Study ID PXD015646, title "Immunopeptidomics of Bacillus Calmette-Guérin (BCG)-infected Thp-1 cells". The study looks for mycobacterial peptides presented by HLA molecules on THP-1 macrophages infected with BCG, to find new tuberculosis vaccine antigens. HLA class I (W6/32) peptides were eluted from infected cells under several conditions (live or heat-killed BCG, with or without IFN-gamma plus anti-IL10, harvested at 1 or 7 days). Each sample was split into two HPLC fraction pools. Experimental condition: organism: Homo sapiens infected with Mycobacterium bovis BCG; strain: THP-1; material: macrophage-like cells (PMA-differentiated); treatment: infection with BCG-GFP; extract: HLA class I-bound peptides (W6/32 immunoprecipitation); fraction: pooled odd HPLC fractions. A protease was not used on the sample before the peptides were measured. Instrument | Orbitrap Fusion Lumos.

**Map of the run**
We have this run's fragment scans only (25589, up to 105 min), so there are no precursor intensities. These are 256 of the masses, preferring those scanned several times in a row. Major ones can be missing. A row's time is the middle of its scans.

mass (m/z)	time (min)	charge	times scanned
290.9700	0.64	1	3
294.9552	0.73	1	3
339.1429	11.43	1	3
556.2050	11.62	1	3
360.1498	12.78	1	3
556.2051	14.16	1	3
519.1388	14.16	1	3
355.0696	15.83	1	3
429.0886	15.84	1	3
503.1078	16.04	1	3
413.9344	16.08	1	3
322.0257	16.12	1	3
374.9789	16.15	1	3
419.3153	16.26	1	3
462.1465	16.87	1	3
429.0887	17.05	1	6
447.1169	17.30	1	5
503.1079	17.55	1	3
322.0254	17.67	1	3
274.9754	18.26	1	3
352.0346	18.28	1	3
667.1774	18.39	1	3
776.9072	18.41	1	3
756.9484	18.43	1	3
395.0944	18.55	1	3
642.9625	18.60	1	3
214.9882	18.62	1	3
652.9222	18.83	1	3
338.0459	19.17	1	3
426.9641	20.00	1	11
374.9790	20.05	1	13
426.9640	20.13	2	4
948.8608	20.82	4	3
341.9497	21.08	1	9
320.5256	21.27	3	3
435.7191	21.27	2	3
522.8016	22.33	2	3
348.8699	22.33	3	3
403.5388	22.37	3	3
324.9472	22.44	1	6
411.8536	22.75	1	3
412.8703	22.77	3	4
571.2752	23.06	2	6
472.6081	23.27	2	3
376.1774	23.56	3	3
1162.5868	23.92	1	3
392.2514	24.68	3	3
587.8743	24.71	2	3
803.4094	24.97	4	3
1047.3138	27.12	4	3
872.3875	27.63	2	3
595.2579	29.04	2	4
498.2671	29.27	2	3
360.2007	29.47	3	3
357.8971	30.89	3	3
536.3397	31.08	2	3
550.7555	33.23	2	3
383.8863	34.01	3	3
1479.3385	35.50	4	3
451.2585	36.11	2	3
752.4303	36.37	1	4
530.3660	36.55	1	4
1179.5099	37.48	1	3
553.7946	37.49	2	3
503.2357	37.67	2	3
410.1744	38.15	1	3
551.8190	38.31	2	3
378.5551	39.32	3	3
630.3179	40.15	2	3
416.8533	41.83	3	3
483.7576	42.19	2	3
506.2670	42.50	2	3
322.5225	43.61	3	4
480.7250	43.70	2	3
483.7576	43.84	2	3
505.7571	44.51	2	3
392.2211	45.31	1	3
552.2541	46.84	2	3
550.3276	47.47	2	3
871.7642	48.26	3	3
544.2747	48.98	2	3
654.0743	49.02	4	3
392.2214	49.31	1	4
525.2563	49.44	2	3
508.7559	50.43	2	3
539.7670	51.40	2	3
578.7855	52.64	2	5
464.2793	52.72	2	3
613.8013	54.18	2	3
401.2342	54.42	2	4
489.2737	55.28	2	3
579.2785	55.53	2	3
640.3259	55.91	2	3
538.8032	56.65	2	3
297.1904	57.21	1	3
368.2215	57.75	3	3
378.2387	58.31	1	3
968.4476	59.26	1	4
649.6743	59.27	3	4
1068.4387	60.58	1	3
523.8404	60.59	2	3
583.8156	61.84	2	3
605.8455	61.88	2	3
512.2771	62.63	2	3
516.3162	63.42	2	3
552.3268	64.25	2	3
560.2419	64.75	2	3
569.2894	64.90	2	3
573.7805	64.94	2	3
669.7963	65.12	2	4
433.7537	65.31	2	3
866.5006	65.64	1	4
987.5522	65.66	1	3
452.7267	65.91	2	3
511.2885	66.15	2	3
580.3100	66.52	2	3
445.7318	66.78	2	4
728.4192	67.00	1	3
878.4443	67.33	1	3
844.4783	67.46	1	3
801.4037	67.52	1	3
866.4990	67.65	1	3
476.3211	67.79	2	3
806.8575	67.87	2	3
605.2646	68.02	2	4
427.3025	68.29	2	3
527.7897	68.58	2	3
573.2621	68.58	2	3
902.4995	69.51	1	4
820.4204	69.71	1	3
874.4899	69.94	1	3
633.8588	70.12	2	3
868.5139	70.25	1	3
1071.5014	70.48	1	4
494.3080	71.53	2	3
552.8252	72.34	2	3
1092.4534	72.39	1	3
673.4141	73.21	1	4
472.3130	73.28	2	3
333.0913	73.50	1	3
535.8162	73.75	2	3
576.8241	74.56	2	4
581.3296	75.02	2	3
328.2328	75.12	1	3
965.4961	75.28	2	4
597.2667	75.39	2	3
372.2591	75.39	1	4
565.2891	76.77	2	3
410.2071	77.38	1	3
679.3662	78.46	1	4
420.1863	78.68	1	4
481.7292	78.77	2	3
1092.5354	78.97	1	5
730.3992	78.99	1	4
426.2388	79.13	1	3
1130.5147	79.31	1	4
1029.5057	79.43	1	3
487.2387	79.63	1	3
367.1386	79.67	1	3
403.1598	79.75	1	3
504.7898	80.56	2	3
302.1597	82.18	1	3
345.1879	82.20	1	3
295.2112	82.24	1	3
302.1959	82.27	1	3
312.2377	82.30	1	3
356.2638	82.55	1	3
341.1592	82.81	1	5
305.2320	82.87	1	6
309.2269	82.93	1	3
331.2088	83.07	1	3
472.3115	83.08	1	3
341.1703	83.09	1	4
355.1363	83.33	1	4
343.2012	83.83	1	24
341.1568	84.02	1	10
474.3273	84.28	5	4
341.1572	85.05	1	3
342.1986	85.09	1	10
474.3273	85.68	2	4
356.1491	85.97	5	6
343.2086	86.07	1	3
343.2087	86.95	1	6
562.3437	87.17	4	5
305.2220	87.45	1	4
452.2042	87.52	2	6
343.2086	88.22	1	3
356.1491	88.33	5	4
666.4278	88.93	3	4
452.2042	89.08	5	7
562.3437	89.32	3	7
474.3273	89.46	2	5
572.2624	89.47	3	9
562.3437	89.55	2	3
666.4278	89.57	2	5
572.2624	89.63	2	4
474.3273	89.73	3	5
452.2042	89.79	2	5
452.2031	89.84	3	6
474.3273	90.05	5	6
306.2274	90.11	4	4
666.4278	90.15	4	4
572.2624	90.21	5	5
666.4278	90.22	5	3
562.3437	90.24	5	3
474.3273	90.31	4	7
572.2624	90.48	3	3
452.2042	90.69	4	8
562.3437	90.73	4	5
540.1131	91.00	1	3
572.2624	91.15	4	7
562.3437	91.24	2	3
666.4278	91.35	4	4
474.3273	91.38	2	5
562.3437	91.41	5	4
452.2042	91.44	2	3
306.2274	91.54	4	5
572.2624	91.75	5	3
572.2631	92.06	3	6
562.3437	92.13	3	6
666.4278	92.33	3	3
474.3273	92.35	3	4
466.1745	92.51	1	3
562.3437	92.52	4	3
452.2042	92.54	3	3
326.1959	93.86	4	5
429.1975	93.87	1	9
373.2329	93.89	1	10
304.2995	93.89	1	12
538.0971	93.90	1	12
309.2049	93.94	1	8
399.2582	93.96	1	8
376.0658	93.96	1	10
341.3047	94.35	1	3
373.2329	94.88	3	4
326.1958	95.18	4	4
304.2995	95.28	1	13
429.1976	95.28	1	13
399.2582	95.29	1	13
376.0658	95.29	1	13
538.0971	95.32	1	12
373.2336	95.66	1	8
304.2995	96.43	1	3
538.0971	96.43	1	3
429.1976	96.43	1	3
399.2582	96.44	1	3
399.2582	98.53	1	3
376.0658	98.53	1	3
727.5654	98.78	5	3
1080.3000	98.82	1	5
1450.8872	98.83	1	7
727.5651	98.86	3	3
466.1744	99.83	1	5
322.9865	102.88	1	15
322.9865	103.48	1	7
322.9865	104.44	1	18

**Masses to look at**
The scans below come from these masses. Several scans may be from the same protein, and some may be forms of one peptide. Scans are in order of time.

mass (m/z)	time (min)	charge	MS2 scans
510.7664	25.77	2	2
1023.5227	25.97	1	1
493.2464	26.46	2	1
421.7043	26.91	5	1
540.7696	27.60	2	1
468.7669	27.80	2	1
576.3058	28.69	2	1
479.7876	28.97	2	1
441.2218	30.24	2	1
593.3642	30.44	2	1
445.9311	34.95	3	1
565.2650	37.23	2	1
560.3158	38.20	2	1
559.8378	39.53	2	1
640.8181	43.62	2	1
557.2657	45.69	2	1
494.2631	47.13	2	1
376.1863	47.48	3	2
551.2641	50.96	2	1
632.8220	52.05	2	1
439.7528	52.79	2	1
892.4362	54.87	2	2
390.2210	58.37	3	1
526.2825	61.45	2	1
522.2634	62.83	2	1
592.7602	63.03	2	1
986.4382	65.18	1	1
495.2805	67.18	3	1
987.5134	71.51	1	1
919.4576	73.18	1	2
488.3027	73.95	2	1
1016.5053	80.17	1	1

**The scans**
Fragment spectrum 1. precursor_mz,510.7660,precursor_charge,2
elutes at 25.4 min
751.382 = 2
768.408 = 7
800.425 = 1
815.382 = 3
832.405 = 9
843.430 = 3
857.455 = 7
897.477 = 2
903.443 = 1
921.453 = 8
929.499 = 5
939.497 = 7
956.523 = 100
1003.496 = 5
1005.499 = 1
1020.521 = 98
Annotation:
* 832.405 = b7+
* 903.443 = b8+
* 800.425 = y8-CH4SO+
* 768.408 = b7-CH4SO+
* 815.382 = b7-NH3+
* 1020.521 = prec+
Peptide call: RM(+15.99)ASRVDAV (0.75)

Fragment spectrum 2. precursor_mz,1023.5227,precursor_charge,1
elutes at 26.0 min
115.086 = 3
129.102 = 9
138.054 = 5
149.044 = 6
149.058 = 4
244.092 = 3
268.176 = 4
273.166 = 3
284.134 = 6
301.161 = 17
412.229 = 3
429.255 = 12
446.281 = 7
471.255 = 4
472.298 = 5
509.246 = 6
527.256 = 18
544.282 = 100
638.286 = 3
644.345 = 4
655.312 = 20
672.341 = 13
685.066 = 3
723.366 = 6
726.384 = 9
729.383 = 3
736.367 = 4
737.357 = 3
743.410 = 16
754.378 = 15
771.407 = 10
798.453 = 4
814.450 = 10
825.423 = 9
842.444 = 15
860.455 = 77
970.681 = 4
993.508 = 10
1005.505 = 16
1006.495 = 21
Annotation:
* 723.366 = y6+
* 301.161 = b3+
* 429.255 = b4+
* 544.282 = b5+
* 672.341 = b6+
* 771.407 = b7+
* 842.444 = b8+
* 412.229 = b4-NH3+
* 527.256 = b5-NH3+
* 655.312 = b6-NH3+
* 754.378 = b7-NH3+
* 825.423 = b8-NH3+
* 273.166 = a3+
* 644.345 = a6+
* 743.410 = a7+
* 814.450 = a8+
* 1005.505 = prec-H2O+
* 1006.495 = prec-NH3+
* 244.092 = DQ internal
* 471.255 = KDQV internal
Peptide call: SGRKDQVAY (0.99)

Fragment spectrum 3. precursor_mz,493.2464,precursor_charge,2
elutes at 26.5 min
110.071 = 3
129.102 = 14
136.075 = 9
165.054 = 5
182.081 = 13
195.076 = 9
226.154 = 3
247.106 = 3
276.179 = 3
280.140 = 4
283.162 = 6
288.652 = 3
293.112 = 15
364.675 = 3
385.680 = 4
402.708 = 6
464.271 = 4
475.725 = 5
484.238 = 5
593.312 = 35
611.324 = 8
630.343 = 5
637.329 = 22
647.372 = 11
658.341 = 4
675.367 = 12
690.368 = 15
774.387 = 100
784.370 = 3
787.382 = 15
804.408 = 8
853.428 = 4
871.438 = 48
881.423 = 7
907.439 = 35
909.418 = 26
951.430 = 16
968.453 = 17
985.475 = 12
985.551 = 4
Annotation:
* 182.081 = y1+
* 637.329 = y5+
* 774.387 = y6+
* 871.438 = y7+
* 288.652 = b5++
* 675.367 = b6+
* 804.408 = b7+
* 402.708 = b7++
* 293.112 = y2-H2O+
* 853.428 = y7-H2O+
* 195.076 = b2-NH3+
* 280.140 = b5-NH3++
* 658.341 = b6-NH3+
* 787.382 = b7-NH3+
* 647.372 = a6+
* 484.238 = prec-H2O++
* 985.475 = prec+
* 464.271 = HRAV internal
* 690.368 = PHRAVE internal
* 110.071 = Imm-H
* 136.075 = Imm-Y
Peptide call: NPHRAVEY (0.99)

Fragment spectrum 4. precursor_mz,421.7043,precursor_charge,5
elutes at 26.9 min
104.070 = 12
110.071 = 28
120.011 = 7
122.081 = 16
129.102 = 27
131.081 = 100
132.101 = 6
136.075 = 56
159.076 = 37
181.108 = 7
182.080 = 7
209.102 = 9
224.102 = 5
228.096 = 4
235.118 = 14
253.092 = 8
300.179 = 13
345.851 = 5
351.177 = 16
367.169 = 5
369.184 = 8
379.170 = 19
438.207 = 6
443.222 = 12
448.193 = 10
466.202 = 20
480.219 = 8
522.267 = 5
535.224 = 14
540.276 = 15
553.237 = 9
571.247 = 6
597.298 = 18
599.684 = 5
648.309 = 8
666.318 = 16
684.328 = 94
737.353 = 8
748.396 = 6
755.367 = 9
Annotation: nothing assigned
Peptide call: not identified

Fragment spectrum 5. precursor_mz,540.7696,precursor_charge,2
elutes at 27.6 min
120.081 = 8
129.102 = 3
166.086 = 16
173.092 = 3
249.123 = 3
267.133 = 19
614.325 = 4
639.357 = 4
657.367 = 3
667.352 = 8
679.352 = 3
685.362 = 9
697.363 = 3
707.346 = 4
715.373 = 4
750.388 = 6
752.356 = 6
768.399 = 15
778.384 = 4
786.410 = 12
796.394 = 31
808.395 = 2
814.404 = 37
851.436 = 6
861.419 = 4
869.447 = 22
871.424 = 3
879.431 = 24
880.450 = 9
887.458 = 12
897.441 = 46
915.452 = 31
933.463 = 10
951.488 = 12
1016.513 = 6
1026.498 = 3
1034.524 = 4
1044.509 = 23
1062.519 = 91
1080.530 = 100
Annotation:
* 166.086 = y1+
* 267.133 = y2+
* 752.356 = y6+
* 880.450 = y7+
* 951.488 = y8+
* 614.325 = b5+
* 685.362 = b6+
* 814.404 = b7+
* 915.452 = b8+
* 249.123 = y2-H2O+
* 667.352 = b6-H2O+
* 796.394 = b7-H2O+
* 897.441 = b8-H2O+
* 173.092 = a2+
* 657.367 = a6+
* 786.410 = a7+
* 887.458 = a8+
* 1080.530 = prec+
* 120.081 = Imm-F
Peptide call: EAKREAETF (0.99)

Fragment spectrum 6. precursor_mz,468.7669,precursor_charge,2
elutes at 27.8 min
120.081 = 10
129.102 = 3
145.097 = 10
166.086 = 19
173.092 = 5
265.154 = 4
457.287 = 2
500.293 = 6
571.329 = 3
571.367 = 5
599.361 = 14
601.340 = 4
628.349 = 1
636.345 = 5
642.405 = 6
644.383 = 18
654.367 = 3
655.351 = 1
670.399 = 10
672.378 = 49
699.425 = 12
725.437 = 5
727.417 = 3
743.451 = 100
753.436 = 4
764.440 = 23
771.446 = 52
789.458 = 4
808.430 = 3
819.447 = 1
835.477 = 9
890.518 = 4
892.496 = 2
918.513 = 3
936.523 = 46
Annotation:
* 166.086 = y1+
* 265.154 = y2+
* 636.345 = y6+
* 764.440 = y7+
* 835.477 = y8+
* 173.092 = b2+
* 457.287 = b4+
* 601.340 = b6+
* 672.378 = b7+
* 771.446 = b8+
* 654.367 = b7-H2O+
* 655.351 = b7-NH3+
* 753.436 = b8-H2O+
* 145.097 = a2+
* 644.383 = a7+
* 743.451 = a8+
* 936.523 = prec+
* 120.081 = Imm-F
Peptide call: TAKRSGAVF (0.99)

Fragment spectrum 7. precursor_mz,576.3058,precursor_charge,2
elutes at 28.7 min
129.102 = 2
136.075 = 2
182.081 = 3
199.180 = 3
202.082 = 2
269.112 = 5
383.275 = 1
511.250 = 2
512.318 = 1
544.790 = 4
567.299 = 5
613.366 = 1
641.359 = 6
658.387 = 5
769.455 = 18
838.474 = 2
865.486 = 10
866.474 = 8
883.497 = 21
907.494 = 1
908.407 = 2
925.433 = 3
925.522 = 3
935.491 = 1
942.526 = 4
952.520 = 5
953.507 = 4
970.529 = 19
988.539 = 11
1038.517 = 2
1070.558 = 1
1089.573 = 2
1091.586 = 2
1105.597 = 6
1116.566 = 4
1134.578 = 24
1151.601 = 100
Annotation:
* 182.081 = y1+
* 269.112 = y2+
* 511.250 = y4+
* 925.433 = y7+
* 1038.517 = y8+
* 383.275 = b3+
* 512.318 = b4+
* 641.359 = b5+
* 769.455 = b6+
* 883.497 = b7+
* 970.529 = b8+
* 908.407 = y7-NH3+
* 865.486 = b7-H2O+
* 866.474 = b7-NH3+
* 952.520 = b8-H2O+
* 953.507 = b8-NH3+
* 199.180 = a2+
* 613.366 = a5+
* 567.299 = prec-H2O++
* 1151.601 = prec+
* 202.082 = NS internal
* 136.075 = Imm-Y
Peptide call: LIREEKNSY (0.99)

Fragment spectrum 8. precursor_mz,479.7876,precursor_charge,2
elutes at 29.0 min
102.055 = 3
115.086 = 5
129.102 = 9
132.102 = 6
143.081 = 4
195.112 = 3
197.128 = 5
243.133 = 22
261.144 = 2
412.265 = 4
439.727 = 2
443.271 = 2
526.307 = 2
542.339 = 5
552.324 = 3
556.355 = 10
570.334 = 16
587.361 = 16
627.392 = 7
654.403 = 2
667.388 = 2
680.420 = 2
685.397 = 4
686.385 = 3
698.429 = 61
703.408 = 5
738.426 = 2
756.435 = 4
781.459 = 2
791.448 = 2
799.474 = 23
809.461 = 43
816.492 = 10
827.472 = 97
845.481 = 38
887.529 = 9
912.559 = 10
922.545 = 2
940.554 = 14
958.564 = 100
Annotation:
* 132.102 = y1+
* 261.144 = y2+
* 703.408 = y6+
* 816.492 = y7+
* 887.529 = y8+
* 143.081 = b2+
* 412.265 = b4+
* 570.334 = b6+
* 698.429 = b7+
* 827.472 = b8+
* 243.133 = y2-H2O+
* 685.397 = y6-H2O+
* 686.385 = y6-NH3+
* 552.324 = b6-H2O+
* 680.420 = b7-H2O+
* 809.461 = b8-H2O+
* 115.086 = a2+
* 542.339 = a6+
* 799.474 = a8+
* 958.564 = prec+
* 443.271 = RGTK internal
* 102.055 = Imm-E
Peptide call: AAIRGTKEL (0.99)

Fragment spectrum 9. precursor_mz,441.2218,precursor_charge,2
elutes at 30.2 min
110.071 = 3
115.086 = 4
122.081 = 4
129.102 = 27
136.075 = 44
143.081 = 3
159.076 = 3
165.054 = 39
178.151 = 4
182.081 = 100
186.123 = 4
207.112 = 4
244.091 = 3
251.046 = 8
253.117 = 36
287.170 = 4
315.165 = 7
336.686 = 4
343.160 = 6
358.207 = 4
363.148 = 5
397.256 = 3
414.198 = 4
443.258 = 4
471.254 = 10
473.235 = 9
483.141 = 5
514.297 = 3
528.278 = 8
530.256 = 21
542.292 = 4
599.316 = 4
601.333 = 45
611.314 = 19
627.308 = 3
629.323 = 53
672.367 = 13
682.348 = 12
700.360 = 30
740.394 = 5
Annotation:
* 182.081 = y1+
* 253.117 = y2+
* 159.076 = b2+
* 287.170 = b3+
* 473.235 = b5+
* 530.256 = b6+
* 629.323 = b7+
* 315.165 = b7++
* 700.360 = b8+
* 611.314 = b7-H2O+
* 682.348 = b8-H2O+
* 672.367 = a8+
* 186.123 = GK internal
* 244.091 = GEG internal
* 343.160 = GEGV internal
* 136.075 = Imm-Y
Peptide call: TGKGEGVAY (0.99)

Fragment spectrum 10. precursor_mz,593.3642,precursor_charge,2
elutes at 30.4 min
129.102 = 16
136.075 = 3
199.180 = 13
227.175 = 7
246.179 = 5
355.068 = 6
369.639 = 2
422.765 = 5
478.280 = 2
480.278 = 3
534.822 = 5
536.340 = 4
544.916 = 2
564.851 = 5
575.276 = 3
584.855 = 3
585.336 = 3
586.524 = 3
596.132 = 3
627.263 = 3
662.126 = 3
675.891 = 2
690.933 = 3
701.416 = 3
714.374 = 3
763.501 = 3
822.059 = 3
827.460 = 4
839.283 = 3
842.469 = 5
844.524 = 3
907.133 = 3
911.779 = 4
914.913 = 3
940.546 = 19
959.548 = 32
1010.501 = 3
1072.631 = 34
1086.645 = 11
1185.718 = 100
Annotation: nothing assigned
Peptide call: unknown

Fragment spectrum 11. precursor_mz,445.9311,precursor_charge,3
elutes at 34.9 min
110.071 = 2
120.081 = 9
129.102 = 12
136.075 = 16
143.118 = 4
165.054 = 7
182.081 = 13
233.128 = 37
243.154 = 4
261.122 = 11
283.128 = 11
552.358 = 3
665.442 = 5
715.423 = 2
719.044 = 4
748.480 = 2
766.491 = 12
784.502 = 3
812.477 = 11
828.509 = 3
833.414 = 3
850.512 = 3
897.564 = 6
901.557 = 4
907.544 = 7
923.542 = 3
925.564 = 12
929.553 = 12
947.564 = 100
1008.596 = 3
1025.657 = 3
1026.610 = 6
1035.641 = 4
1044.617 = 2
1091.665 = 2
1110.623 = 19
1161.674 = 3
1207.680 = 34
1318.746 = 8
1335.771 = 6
Annotation:
* 182.081 = y1+
* 283.128 = y2+
* 850.512 = y7+
* 947.564 = y8+
* 1110.623 = y9+
* 1207.680 = y10+
* 812.477 = b7+
* 929.553 = y8-H2O+
* 923.542 = b8-NH3+
* 1035.641 = b9-H2O+
* 1335.771 = prec+
* 233.128 = PY-CO internal
* 261.122 = PY internal
* 552.358 = PVRAK internal
* 665.442 = PVRAKI internal
* 136.075 = Imm-Y
Peptide call: KPYPVRAKITY (0.99)

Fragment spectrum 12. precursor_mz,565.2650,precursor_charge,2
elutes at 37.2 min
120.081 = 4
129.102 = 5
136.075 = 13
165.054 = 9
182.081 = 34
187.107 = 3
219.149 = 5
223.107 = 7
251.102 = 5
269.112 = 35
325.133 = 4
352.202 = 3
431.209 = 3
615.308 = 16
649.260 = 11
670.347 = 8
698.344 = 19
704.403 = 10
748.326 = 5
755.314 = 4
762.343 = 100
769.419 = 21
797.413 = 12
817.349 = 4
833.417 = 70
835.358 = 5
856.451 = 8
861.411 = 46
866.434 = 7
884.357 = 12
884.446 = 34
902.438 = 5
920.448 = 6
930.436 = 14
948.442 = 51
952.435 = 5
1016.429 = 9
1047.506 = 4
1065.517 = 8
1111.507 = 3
Annotation:
* 182.081 = y1+
* 269.112 = y2+
* 1016.429 = y8+
* 615.308 = b5+
* 762.343 = b6+
* 861.411 = b7+
* 431.209 = b7++
* 948.442 = b8+
* 251.102 = y2-H2O+
* 952.435 = y8-CH4SO+
* 698.344 = b6-CH4SO+
* 797.413 = b7-CH4SO+
* 884.446 = b8-CH4SO+
* 930.436 = b8-H2O+
* 833.417 = a7+
* 920.448 = a8+
* 187.107 = VS internal
* 136.075 = Imm-Y
Peptide call: ISREEM(+15.99)VSY (0.99)

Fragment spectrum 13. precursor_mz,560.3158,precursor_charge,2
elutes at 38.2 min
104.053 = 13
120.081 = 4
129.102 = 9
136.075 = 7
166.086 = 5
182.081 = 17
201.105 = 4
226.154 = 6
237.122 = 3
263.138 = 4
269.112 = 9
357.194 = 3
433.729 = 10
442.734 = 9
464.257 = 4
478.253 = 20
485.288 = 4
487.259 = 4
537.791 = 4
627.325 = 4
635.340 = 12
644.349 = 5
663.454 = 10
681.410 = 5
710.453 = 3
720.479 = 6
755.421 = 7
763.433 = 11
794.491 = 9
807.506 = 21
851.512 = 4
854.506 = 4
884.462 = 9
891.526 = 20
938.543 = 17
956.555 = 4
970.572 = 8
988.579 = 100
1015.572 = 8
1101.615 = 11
Annotation:
* 182.081 = y1+
* 269.112 = y2+
* 635.340 = y6+
* 763.433 = y7+
* 891.526 = y8+
* 988.579 = y9+
* 357.194 = b3+
* 485.288 = b4+
* 681.410 = b6+
* 794.491 = b7+
* 851.512 = b8+
* 938.543 = b9+
* 970.572 = y9-H2O+
* 201.105 = a2+
* 226.154 = PK internal
* 663.454 = PKKPVL internal
* 104.053 = Imm-M
* 136.075 = Imm-Y
Peptide call: MPKKPVLGSY (0.99)

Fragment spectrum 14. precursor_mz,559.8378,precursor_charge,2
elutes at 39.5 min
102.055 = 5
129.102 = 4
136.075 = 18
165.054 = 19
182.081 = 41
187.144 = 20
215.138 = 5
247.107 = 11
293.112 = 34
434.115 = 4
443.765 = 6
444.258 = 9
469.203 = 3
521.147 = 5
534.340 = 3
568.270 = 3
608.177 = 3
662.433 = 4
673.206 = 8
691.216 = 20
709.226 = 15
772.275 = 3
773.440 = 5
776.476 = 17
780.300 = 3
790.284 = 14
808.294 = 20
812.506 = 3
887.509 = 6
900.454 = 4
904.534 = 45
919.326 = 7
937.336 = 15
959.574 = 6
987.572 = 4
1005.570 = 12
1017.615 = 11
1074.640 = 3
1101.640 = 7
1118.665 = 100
Annotation:
* 534.340 = y4+
* 662.433 = y5+
* 776.476 = y6+
* 904.534 = y7+
* 1017.615 = y8+
* 215.138 = b2+
* 987.572 = b8+
* 887.509 = y7-NH3+
* 444.258 = y7-NH3++
* 187.144 = a2+
* 959.574 = a8+
* 1118.665 = prec+
Peptide call: TLQNKRVFL (0.99)

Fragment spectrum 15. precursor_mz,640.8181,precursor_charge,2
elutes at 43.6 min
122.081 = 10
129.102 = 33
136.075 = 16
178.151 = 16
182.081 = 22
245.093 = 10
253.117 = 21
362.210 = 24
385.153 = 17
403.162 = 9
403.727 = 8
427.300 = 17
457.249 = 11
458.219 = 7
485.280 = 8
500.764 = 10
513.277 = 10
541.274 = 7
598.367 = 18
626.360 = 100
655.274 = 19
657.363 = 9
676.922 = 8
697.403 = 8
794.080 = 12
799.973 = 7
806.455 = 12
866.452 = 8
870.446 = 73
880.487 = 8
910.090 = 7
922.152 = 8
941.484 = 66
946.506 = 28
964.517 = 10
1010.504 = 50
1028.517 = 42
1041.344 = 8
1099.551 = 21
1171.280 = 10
Annotation:
* 182.081 = y1+
* 253.117 = y2+
* 655.274 = y6+
* 513.277 = b4+
* 626.360 = b5+
* 362.210 = b6++
* 870.446 = b7+
* 941.484 = b8+
* 1028.517 = b9+
* 1099.551 = b10+
* 964.517 = b9-CH4SO+
* 1010.504 = b9-H2O+
* 541.274 = b10-H2O++
* 485.280 = a4+
* 598.367 = a5+
* 245.093 = PM(+15.99) internal
* 403.162 = PM(+15.99)AS internal
* 136.075 = Imm-Y
Peptide call: VQRELPM(+15.99)ASAY (0.99)

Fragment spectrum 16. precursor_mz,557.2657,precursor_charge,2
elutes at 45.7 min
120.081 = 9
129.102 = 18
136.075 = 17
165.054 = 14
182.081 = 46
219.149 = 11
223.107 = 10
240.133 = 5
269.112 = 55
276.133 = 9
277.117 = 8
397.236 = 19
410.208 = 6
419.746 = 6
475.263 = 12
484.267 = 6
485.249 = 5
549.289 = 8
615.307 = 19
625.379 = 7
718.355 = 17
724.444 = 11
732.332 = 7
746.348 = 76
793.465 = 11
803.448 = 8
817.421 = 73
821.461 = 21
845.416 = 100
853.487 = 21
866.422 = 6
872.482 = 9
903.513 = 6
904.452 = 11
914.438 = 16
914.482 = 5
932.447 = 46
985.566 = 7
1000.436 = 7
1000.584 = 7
Compared with scan 12, this peptide measures about 16.00 Da lighter. Recurring here: that scan's b5+, y1+ and y2+. Moved by the same mass: scan 12's b6+ to 746.348, b7+ to 845.416, b8+ to 932.447, y8+ to 1000.436.
Annotation:
* 182.081 = y1+
* 269.112 = y2+
* 1000.436 = y8+
* 615.307 = b5+
* 746.348 = b6+
* 845.416 = b7+
* 932.447 = b8+
* 914.438 = b8-H2O+
* 718.355 = a6+
* 817.421 = a7+
* 904.452 = a8+
* 136.075 = Imm-Y
Peptide call: ISREEMVSY (0.99)

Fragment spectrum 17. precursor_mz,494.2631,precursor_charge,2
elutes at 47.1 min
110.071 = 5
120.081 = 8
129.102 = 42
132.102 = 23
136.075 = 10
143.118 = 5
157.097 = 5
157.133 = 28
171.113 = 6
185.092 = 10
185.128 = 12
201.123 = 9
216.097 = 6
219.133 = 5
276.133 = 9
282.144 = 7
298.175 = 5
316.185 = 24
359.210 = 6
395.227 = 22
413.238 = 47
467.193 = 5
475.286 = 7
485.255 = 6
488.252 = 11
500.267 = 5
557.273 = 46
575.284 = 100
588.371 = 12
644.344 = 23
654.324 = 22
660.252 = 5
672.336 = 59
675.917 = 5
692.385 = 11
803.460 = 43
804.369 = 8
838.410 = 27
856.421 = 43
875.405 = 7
Annotation:
* 132.102 = y1+
* 219.133 = y2+
* 316.185 = y3+
* 413.238 = y4+
* 500.267 = y5+
* 359.210 = b3+
* 488.252 = b4+
* 575.284 = b5+
* 672.336 = b6+
* 856.421 = b8+
* 201.123 = y2-H2O+
* 298.175 = y3-H2O+
* 395.227 = y4-H2O+
* 557.273 = b5-H2O+
* 654.324 = b6-H2O+
* 838.410 = b8-H2O+
* 644.344 = a6+
* 485.255 = prec-H2O++
* 157.097 = SP-CO internal
* 185.092 = SP internal
* 282.144 = SPP internal
Peptide call: KMVESPPSL (0.99)

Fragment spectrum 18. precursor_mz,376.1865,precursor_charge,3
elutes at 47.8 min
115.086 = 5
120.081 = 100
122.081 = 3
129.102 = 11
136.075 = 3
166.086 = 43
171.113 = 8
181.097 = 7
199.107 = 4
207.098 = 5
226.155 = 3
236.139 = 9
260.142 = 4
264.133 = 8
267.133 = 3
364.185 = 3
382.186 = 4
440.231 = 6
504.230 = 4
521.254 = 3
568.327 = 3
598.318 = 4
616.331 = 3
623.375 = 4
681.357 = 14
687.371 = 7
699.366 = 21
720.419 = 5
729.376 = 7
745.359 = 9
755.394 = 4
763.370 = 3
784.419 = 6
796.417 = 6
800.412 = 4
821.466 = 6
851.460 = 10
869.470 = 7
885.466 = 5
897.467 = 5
Annotation:
* 166.086 = y1+
* 267.133 = y2+
* 364.185 = y3+
* 616.331 = b5+
* 763.370 = b6+
* 382.186 = b6++
* 598.318 = b5-H2O+
* 699.366 = b6-CH4SO+
* 745.359 = b6-H2O+
* 796.417 = b7-CH4SO+
* 897.467 = b8-CH4SO+
* 171.113 = PT-CO internal
* 181.097 = PT-H2O internal
* 199.107 = PT internal
* 226.155 = PK internal
* 260.142 = KM internal
* 504.230 = MKM(+15.99)P internal
* 729.376 = PKMKM(+15.99)P internal
* 120.081 = Imm-F
Peptide call: MPKMKM(+15.99)PTF (0.60); or MPKM(+15.99)KMPTF (0.20); or M(+15.99)PKMKMPTF (0.20)
The fragments leave the site open.

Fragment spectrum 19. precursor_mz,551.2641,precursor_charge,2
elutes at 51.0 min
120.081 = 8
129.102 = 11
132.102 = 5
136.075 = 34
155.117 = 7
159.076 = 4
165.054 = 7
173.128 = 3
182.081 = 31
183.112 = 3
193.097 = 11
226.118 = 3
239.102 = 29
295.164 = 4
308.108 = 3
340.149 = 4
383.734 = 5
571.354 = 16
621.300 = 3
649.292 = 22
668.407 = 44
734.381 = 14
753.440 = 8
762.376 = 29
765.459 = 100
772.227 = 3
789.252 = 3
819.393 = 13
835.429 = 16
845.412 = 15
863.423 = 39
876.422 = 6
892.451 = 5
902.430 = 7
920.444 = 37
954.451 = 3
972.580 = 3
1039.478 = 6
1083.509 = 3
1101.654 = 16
Annotation:
* 182.081 = y1+
* 239.102 = y2+
* 340.149 = y3+
* 954.451 = y8+
* 649.292 = b5+
* 762.376 = b6+
* 863.423 = b7+
* 920.444 = b8+
* 845.412 = b7-H2O+
* 902.430 = b8-H2O+
* 621.300 = a5+
* 734.381 = a6+
* 835.429 = a7+
* 892.451 = a8+
* 159.076 = TG internal
* 120.081 = Imm-F
* 136.075 = Imm-Y
Peptide call: FSREELTGY (0.99)

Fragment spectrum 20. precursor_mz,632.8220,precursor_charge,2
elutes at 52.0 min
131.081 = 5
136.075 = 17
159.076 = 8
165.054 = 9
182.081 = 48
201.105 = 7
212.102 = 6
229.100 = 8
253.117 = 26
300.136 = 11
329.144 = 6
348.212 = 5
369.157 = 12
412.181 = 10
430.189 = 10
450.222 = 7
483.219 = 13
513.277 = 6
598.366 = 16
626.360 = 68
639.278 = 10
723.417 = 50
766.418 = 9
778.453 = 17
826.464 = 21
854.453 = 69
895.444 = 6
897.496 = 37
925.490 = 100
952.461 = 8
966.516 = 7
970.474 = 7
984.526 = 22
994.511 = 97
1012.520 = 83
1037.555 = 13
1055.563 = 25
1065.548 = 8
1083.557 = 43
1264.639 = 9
Against scan 15, this peptide measures about 15.99 Da lighter. Shared peaks include scan 15's b4+, b5+, y1+ and y2+. Shifted by that mass: that scan's b7+ to 854.453, b8+ to 925.490, b9+ to 1012.520, b10+ to 1083.557, y6+ to 639.278.
Annotation:
* 182.081 = y1+
* 253.117 = y2+
* 639.278 = y6+
* 513.277 = b4+
* 626.360 = b5+
* 723.417 = b6+
* 854.453 = b7+
* 925.490 = b8+
* 1012.520 = b9+
* 1083.557 = b10+
* 994.511 = b9-H2O+
* 1065.548 = b10-H2O+
* 598.366 = a5+
* 897.496 = a8+
* 984.526 = a9+
* 1055.563 = a10+
* 1264.639 = prec+
* 131.081 = AS-CO internal
* 159.076 = AS internal
* 201.105 = PM-CO internal
* 229.100 = PM internal
* 300.136 = PMA internal
* 136.075 = Imm-Y
Peptide call: VQRELPMASAY (0.99)

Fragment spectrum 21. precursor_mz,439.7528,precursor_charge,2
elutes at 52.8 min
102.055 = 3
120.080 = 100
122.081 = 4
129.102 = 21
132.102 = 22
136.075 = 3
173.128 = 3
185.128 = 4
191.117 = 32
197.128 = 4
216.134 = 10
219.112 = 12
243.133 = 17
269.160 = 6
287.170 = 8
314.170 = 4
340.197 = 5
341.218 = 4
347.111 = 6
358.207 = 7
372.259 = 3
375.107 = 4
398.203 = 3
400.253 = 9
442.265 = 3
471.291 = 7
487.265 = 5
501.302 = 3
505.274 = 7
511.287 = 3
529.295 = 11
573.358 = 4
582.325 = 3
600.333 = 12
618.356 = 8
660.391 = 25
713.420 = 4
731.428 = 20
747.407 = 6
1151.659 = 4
Annotation:
* 132.102 = y1+
* 573.358 = y5+
* 660.391 = y6+
* 731.428 = y7+
* 219.112 = b2+
* 505.274 = b5+
* 618.356 = b6+
* 747.407 = b7+
* 243.133 = y2-H2O+
* 713.420 = y7-H2O+
* 487.265 = b5-H2O+
* 191.117 = a2+
* 185.128 = AL internal
* 216.134 = SK internal
* 269.160 = ASK-H2O internal
* 287.170 = ASK internal
* 314.170 = ALE internal
* 358.207 = ASKA internal
* 400.253 = SKAL internal
* 442.265 = KALE internal
* 102.055 = Imm-E
* 120.080 = Imm-F
Peptide call: FASKALEL (0.99)

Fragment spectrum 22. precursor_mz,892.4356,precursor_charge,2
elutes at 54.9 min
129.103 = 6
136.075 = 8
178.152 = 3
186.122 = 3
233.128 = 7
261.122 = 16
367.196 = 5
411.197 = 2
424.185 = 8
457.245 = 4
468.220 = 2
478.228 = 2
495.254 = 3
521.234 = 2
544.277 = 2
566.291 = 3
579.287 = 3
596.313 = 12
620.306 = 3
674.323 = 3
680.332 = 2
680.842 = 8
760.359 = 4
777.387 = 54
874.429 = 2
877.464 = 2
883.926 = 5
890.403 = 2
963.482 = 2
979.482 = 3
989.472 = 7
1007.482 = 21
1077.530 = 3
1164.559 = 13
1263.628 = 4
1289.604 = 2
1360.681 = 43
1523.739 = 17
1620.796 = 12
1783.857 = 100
Annotation:
* 367.196 = y3+
* 495.254 = y4+
* 680.332 = y6+
* 777.387 = y7+
* 963.482 = y9+
* 1077.530 = y10+
* 1164.559 = y11+
* 1263.628 = y12+
* 1360.681 = y13+
* 680.842 = y13++
* 1523.739 = y14+
* 1620.796 = y15+
* 261.122 = b2+
* 424.185 = b3+
* 521.234 = b4+
* 620.306 = b5+
* 1007.482 = b9+
* 1289.604 = b12+
* 478.228 = y4-NH3+
* 760.359 = y7-NH3+
* 890.403 = b8-H2O+
* 989.472 = b9-H2O+
* 233.128 = a2+
* 979.482 = a9+
* 883.926 = prec-NH3++
* 1783.857 = prec+
* 186.122 = GK internal
* 411.197 = PGQQ internal
* 457.245 = PYPV internal
* 468.220 = PGQQG internal
* 544.277 = PYPVS internal
* 596.313 = PGQQGK internal
* 136.075 = Imm-Y
Peptide call: YPYPVSNSVPGQQGKY (0.99)

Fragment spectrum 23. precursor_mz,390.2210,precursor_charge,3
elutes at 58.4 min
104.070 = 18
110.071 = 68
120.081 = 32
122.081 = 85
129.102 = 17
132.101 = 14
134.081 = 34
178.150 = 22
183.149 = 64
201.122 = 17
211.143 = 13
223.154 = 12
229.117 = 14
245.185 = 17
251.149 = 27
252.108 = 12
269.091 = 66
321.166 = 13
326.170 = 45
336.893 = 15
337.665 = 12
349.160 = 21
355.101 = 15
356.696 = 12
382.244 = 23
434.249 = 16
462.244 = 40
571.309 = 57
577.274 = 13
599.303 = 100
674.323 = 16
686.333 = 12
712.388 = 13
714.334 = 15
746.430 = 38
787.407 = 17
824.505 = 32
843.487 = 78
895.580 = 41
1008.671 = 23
Annotation:
* 132.101 = y1+
* 245.185 = y2+
* 382.244 = y3+
* 746.430 = y7+
* 843.487 = y8+
* 211.143 = b2+
* 326.170 = b3+
* 674.323 = b7+
* 337.665 = b7++
* 787.407 = b8+
* 183.149 = a2+
* 252.108 = GGH internal
* 349.160 = PGGH internal
* 462.244 = PGGHL internal
* 599.303 = PGGHLH internal
* 110.071 = Imm-H
Peptide call: PLDPGGHLHLL (0.99)

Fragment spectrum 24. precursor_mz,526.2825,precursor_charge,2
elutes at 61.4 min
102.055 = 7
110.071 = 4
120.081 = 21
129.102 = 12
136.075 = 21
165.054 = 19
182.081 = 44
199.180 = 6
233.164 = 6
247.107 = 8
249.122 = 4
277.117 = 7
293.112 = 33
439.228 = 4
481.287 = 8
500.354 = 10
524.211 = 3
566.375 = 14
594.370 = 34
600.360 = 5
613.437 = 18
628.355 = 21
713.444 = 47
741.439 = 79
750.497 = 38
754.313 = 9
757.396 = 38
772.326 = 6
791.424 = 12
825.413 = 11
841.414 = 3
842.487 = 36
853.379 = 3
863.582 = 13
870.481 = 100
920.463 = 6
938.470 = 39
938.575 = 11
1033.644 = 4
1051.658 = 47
Annotation:
* 182.081 = y1+
* 841.414 = y7+
* 938.470 = y8+
* 481.287 = b5+
* 594.370 = b6+
* 741.439 = b7+
* 870.481 = b8+
* 293.112 = y2-H2O+
* 920.463 = y8-H2O+
* 566.375 = a6+
* 713.444 = a7+
* 842.487 = a8+
* 249.122 = FE-CO internal
* 277.117 = FE internal
* 628.355 = PRGGLF internal
* 102.055 = Imm-E
* 120.081 = Imm-F
* 136.075 = Imm-Y
Peptide call: IPRGGLFEY (0.99)
Further peaks fit a co-eluting peptide: STLHLVLRL (2+, m/z 526.33): b4+ 439.228, y4+ 500.354, y5+ 613.437, y6+ 750.497, y7+ 863.582

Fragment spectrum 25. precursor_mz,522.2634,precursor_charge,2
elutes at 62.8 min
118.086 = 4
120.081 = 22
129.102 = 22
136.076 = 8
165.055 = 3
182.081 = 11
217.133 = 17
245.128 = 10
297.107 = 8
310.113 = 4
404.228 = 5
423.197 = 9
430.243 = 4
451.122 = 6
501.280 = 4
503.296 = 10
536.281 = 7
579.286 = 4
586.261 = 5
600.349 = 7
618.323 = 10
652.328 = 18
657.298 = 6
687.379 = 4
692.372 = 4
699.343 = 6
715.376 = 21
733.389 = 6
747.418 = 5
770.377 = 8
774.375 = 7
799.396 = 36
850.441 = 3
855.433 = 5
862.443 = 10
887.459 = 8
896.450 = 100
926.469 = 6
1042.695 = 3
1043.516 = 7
Annotation: nothing assigned
Peptide call: no reliable match
Seems to contain ions of: GVIDGHIYAV (2+, m/z 522.28): y1+ 118.086, b6+ 579.286, b7+ 692.372, y7+ 774.375, b8+ 855.433, y8+ 887.459, b9+ 926.469

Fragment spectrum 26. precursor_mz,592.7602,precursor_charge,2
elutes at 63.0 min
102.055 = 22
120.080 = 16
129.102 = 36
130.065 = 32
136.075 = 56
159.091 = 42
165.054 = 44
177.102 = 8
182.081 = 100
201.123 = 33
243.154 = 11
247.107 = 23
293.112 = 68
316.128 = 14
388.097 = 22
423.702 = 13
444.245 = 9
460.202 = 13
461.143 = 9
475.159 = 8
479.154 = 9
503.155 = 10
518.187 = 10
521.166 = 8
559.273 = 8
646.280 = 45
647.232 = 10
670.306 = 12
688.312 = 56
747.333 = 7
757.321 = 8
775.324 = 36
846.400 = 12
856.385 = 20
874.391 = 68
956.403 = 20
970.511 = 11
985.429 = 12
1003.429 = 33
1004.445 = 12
Annotation:
* 182.081 = y1+
* 956.403 = y7+
* 444.245 = b4+
* 559.273 = b5+
* 688.312 = b6+
* 874.391 = b7+
* 1003.429 = b8+
* 293.112 = y2-H2O+
* 670.306 = b6-H2O+
* 856.385 = b7-H2O+
* 985.429 = b8-H2O+
* 201.123 = a2+
* 846.400 = a7+
* 316.128 = EW internal
* 460.202 = KSDE internal
* 518.187 = SDEW internal
* 102.055 = Imm-E
* 136.075 = Imm-Y
* 159.091 = Imm-W
Peptide call: DLKSDEWEY (0.99)

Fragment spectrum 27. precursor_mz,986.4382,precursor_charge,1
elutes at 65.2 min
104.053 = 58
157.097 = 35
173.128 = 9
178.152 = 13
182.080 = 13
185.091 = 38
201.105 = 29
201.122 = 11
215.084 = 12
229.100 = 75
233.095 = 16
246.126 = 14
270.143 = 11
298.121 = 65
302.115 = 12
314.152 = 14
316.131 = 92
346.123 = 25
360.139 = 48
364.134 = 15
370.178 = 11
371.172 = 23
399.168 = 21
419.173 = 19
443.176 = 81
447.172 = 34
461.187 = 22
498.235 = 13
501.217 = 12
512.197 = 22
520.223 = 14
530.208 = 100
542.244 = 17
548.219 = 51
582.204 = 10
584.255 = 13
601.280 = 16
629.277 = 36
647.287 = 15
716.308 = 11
Annotation:
* 182.080 = y1+
* 185.091 = b2+
* 316.131 = b3+
* 447.172 = b4+
* 548.219 = b5+
* 647.287 = b6+
* 530.208 = b5-H2O+
* 629.277 = b6-H2O+
* 716.308 = b7-H2O+
* 157.097 = a2+
* 520.223 = a5+
* 173.128 = TV-CO internal
* 201.105 = PM-CO internal
* 201.122 = TV internal
* 215.084 = MT-H2O internal
* 229.100 = PM internal
* 233.095 = MT internal
* 346.123 = MMT-H2O internal
* 360.139 = PMM internal
* 364.134 = MMT internal
* 461.187 = PMMT internal
* 104.053 = Imm-M
Peptide call: SPMMTVSAY (0.90)

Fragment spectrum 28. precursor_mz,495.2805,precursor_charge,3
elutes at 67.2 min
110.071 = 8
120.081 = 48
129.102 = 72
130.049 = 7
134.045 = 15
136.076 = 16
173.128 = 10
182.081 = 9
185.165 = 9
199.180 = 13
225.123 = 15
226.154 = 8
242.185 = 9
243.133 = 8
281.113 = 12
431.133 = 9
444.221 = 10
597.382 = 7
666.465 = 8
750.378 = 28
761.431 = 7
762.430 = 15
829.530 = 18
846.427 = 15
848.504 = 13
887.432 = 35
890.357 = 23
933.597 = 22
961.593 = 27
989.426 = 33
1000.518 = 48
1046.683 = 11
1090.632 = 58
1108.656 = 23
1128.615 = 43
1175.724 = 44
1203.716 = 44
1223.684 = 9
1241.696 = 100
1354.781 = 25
Annotation:
* 134.045 = y1+
* 281.113 = y2+
* 750.378 = y6+
* 887.432 = y7+
* 444.221 = y7++
* 1000.518 = y8+
* 1128.615 = y9+
* 1241.696 = y10+
* 1354.781 = y11+
* 130.049 = b1+
* 243.133 = b2+
* 961.593 = b8+
* 1090.632 = b9+
* 1203.716 = b10+
* 1223.684 = y10-H2O+
* 225.123 = b2-H2O+
* 933.597 = a8+
* 1175.724 = a10+
* 242.185 = LK internal
* 110.071 = Imm-H
* 120.081 = Imm-F
Peptide call: (+42.01)-SILKIHAREIFD (0.99)

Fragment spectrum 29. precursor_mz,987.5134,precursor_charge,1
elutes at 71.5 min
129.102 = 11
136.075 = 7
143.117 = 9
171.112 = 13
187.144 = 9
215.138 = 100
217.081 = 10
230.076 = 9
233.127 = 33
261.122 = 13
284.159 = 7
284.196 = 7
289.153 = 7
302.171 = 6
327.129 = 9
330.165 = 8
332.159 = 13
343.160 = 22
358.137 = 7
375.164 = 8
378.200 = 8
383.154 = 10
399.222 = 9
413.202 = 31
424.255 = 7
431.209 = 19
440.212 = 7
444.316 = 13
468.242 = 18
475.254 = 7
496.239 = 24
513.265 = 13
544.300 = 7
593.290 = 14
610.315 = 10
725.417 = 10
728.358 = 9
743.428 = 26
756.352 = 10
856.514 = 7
Annotation:
* 215.138 = y2+
* 378.200 = y3+
* 475.254 = y4+
* 171.112 = b2+
* 284.196 = b3+
* 399.222 = b4+
* 513.265 = b5+
* 610.315 = b6+
* 496.239 = b5-NH3+
* 593.290 = b6-NH3+
* 756.352 = b7-NH3+
* 143.117 = a2+
* 230.076 = DN internal
* 233.127 = PY-CO internal
* 261.122 = PY internal
* 327.129 = DNP internal
* 343.160 = LDN internal
* 375.164 = NPY internal
* 440.212 = LDNP internal
* 136.075 = Imm-Y
Peptide call: AVLDNPYPV (0.99)

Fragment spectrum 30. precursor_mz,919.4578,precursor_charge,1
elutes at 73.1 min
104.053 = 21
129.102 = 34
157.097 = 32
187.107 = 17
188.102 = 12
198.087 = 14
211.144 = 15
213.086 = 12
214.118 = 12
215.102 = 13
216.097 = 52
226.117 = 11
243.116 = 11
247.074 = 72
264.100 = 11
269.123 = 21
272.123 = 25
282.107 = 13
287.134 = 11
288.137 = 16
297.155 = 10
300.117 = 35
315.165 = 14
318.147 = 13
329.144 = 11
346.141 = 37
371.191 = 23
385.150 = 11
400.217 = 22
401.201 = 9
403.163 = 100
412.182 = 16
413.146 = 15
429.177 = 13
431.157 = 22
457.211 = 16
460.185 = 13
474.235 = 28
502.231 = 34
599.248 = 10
Annotation:
* 157.097 = b2+
* 288.137 = b3+
* 403.163 = b4+
* 502.231 = b5+
* 400.217 = y4-H2O+
* 401.201 = y4-NH3+
* 385.150 = b4-H2O+
* 599.248 = b6-NH3+
* 129.102 = a2+
* 474.235 = a5+
* 269.123 = NTA-H2O internal
* 287.134 = NTA internal
* 297.155 = VNT-H2O internal
* 315.165 = VNT internal
* 329.144 = DVN internal
* 346.141 = VMD internal
* 460.185 = MDVN internal
* 104.053 = Imm-M
Peptide call: GVMDVNTAL (0.95)

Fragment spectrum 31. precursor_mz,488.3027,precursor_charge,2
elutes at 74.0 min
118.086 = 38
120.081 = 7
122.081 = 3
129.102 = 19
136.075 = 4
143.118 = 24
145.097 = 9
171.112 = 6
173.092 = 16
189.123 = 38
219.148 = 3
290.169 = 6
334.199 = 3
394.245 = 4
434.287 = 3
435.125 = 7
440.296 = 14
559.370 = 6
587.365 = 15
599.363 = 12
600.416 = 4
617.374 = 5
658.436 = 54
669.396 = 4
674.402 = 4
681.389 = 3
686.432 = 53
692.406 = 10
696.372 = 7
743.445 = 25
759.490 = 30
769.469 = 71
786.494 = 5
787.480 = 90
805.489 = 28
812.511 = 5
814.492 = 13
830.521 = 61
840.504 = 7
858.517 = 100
Annotation:
* 118.086 = y1+
* 189.123 = y2+
* 290.169 = y3+
* 692.406 = y6+
* 805.489 = y7+
* 171.112 = b2+
* 440.296 = b4+
* 587.365 = b5+
* 686.432 = b6+
* 787.480 = b7+
* 394.245 = b7++
* 858.517 = b8+
* 674.402 = y6-H2O+
* 769.469 = b7-H2O+
* 840.504 = b8-H2O+
* 143.118 = a2+
* 559.370 = a5+
* 658.436 = a6+
* 759.490 = a7+
* 830.521 = a8+
* 145.097 = TA-CO internal
* 173.092 = TA internal
* 120.081 = Imm-F
Peptide call: GLLRFVTAV (0.99)

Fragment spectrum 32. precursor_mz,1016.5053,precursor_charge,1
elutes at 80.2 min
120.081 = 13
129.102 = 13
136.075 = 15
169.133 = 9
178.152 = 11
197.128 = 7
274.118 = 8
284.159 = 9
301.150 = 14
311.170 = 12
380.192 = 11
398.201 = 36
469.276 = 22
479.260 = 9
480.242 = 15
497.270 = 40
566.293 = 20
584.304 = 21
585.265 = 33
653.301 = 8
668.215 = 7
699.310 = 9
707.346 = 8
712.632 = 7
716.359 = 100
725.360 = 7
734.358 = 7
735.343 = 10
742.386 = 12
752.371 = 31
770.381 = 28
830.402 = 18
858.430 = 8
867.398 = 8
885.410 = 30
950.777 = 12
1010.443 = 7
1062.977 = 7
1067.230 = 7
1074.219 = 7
Annotation:
* 716.359 = y6+
* 830.402 = y7+
* 301.150 = b3+
* 398.201 = b4+
* 497.270 = b5+
* 584.304 = b6+
* 770.381 = b7+
* 885.410 = b8+
* 380.192 = b4-H2O+
* 479.260 = b5-H2O+
* 480.242 = b5-NH3+
* 566.293 = b6-H2O+
* 752.371 = b7-H2O+
* 867.398 = b8-H2O+
* 469.276 = a5+
* 742.386 = a7+
* 169.133 = PV-CO internal
* 197.128 = PV internal
* 274.118 = SW internal
* 284.159 = PVS internal
* 311.170 = NPV internal
* 585.265 = PVSWD internal
Peptide call: VSNPVSWDL (0.99)

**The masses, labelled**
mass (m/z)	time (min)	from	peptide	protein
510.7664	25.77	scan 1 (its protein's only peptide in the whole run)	RM(+15.99)ASRVDAV (uncertain)	CHMP1A, if the peptide is right (rests on one peptide)
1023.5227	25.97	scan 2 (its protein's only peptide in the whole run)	SGRKDQVAY	KPNA4 (rests on one peptide)
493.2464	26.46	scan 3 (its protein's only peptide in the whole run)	NPHRAVEY	RAD23A (rests on one peptide)
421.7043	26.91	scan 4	unknown	-
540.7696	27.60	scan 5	EAKREAETF	DNAJC7
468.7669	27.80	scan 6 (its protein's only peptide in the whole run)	TAKRSGAVF	UBXN4 (rests on one peptide)
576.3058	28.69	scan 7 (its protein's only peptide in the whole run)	LIREEKNSY	ZNF543 (rests on one peptide)
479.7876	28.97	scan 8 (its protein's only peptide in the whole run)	AAIRGTKEL	SPSB3 (rests on one peptide)
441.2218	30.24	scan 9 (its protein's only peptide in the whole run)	TGKGEGVAY	MYOF (or a close relative) (rests on one peptide)
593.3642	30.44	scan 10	unknown	-
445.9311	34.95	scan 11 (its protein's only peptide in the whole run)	KPYPVRAKITY	LMAN1 (rests on one peptide)
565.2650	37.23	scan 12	ISREEM(+15.99)VSY	RASGRP2
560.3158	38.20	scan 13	MPKKPVLGSY	CKAP2
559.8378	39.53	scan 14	TLQNKRVFL	SLC2A6
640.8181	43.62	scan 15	VQRELPM(+15.99)ASAY	NAIP
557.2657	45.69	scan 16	ISREEMVSY	RASGRP2
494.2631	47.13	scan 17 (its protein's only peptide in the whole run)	KMVESPPSL	ALG11 (rests on one peptide)
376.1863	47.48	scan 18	MPKMKM(+15.99)PTF (site uncertain)	AHNAK
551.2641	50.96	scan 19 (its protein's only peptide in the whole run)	FSREELTGY	RASGRP4 (rests on one peptide)
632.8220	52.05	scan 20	VQRELPMASAY	NAIP
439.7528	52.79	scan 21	FASKALEL	TANC1
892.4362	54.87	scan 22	YPYPVSNSVPGQQGKY	ATXN2L
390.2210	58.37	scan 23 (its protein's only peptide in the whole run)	PLDPGGHLHLL	GDPGP1 (rests on one peptide)
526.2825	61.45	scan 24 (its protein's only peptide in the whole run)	IPRGGLFEY	SRD5A1 (rests on one peptide)
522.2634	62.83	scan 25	unknown	-
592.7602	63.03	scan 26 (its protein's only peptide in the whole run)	DLKSDEWEY	BAG5 (rests on one peptide)
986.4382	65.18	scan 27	SPMMTVSAY	NAIP
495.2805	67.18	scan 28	(+42.01)-SILKIHAREIFD	ENO1
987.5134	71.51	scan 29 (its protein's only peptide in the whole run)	AVLDNPYPV	GSS (rests on one peptide)
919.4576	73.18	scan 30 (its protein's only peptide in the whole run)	GVMDVNTAL	RPS12 (rests on one peptide)
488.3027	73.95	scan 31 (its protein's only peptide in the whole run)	GLLRFVTAV	NRP1 (rests on one peptide)
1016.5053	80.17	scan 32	VSNPVSWDL	SLAMF8

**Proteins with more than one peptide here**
- Scans 15, 20 and 27: 2 peptides of Baculoviral IAP repeat-containing protein 1 (NAIP, Q13075, Homo sapiens). These scans cover residues 259-269 and 780-788 of its 1403 residues.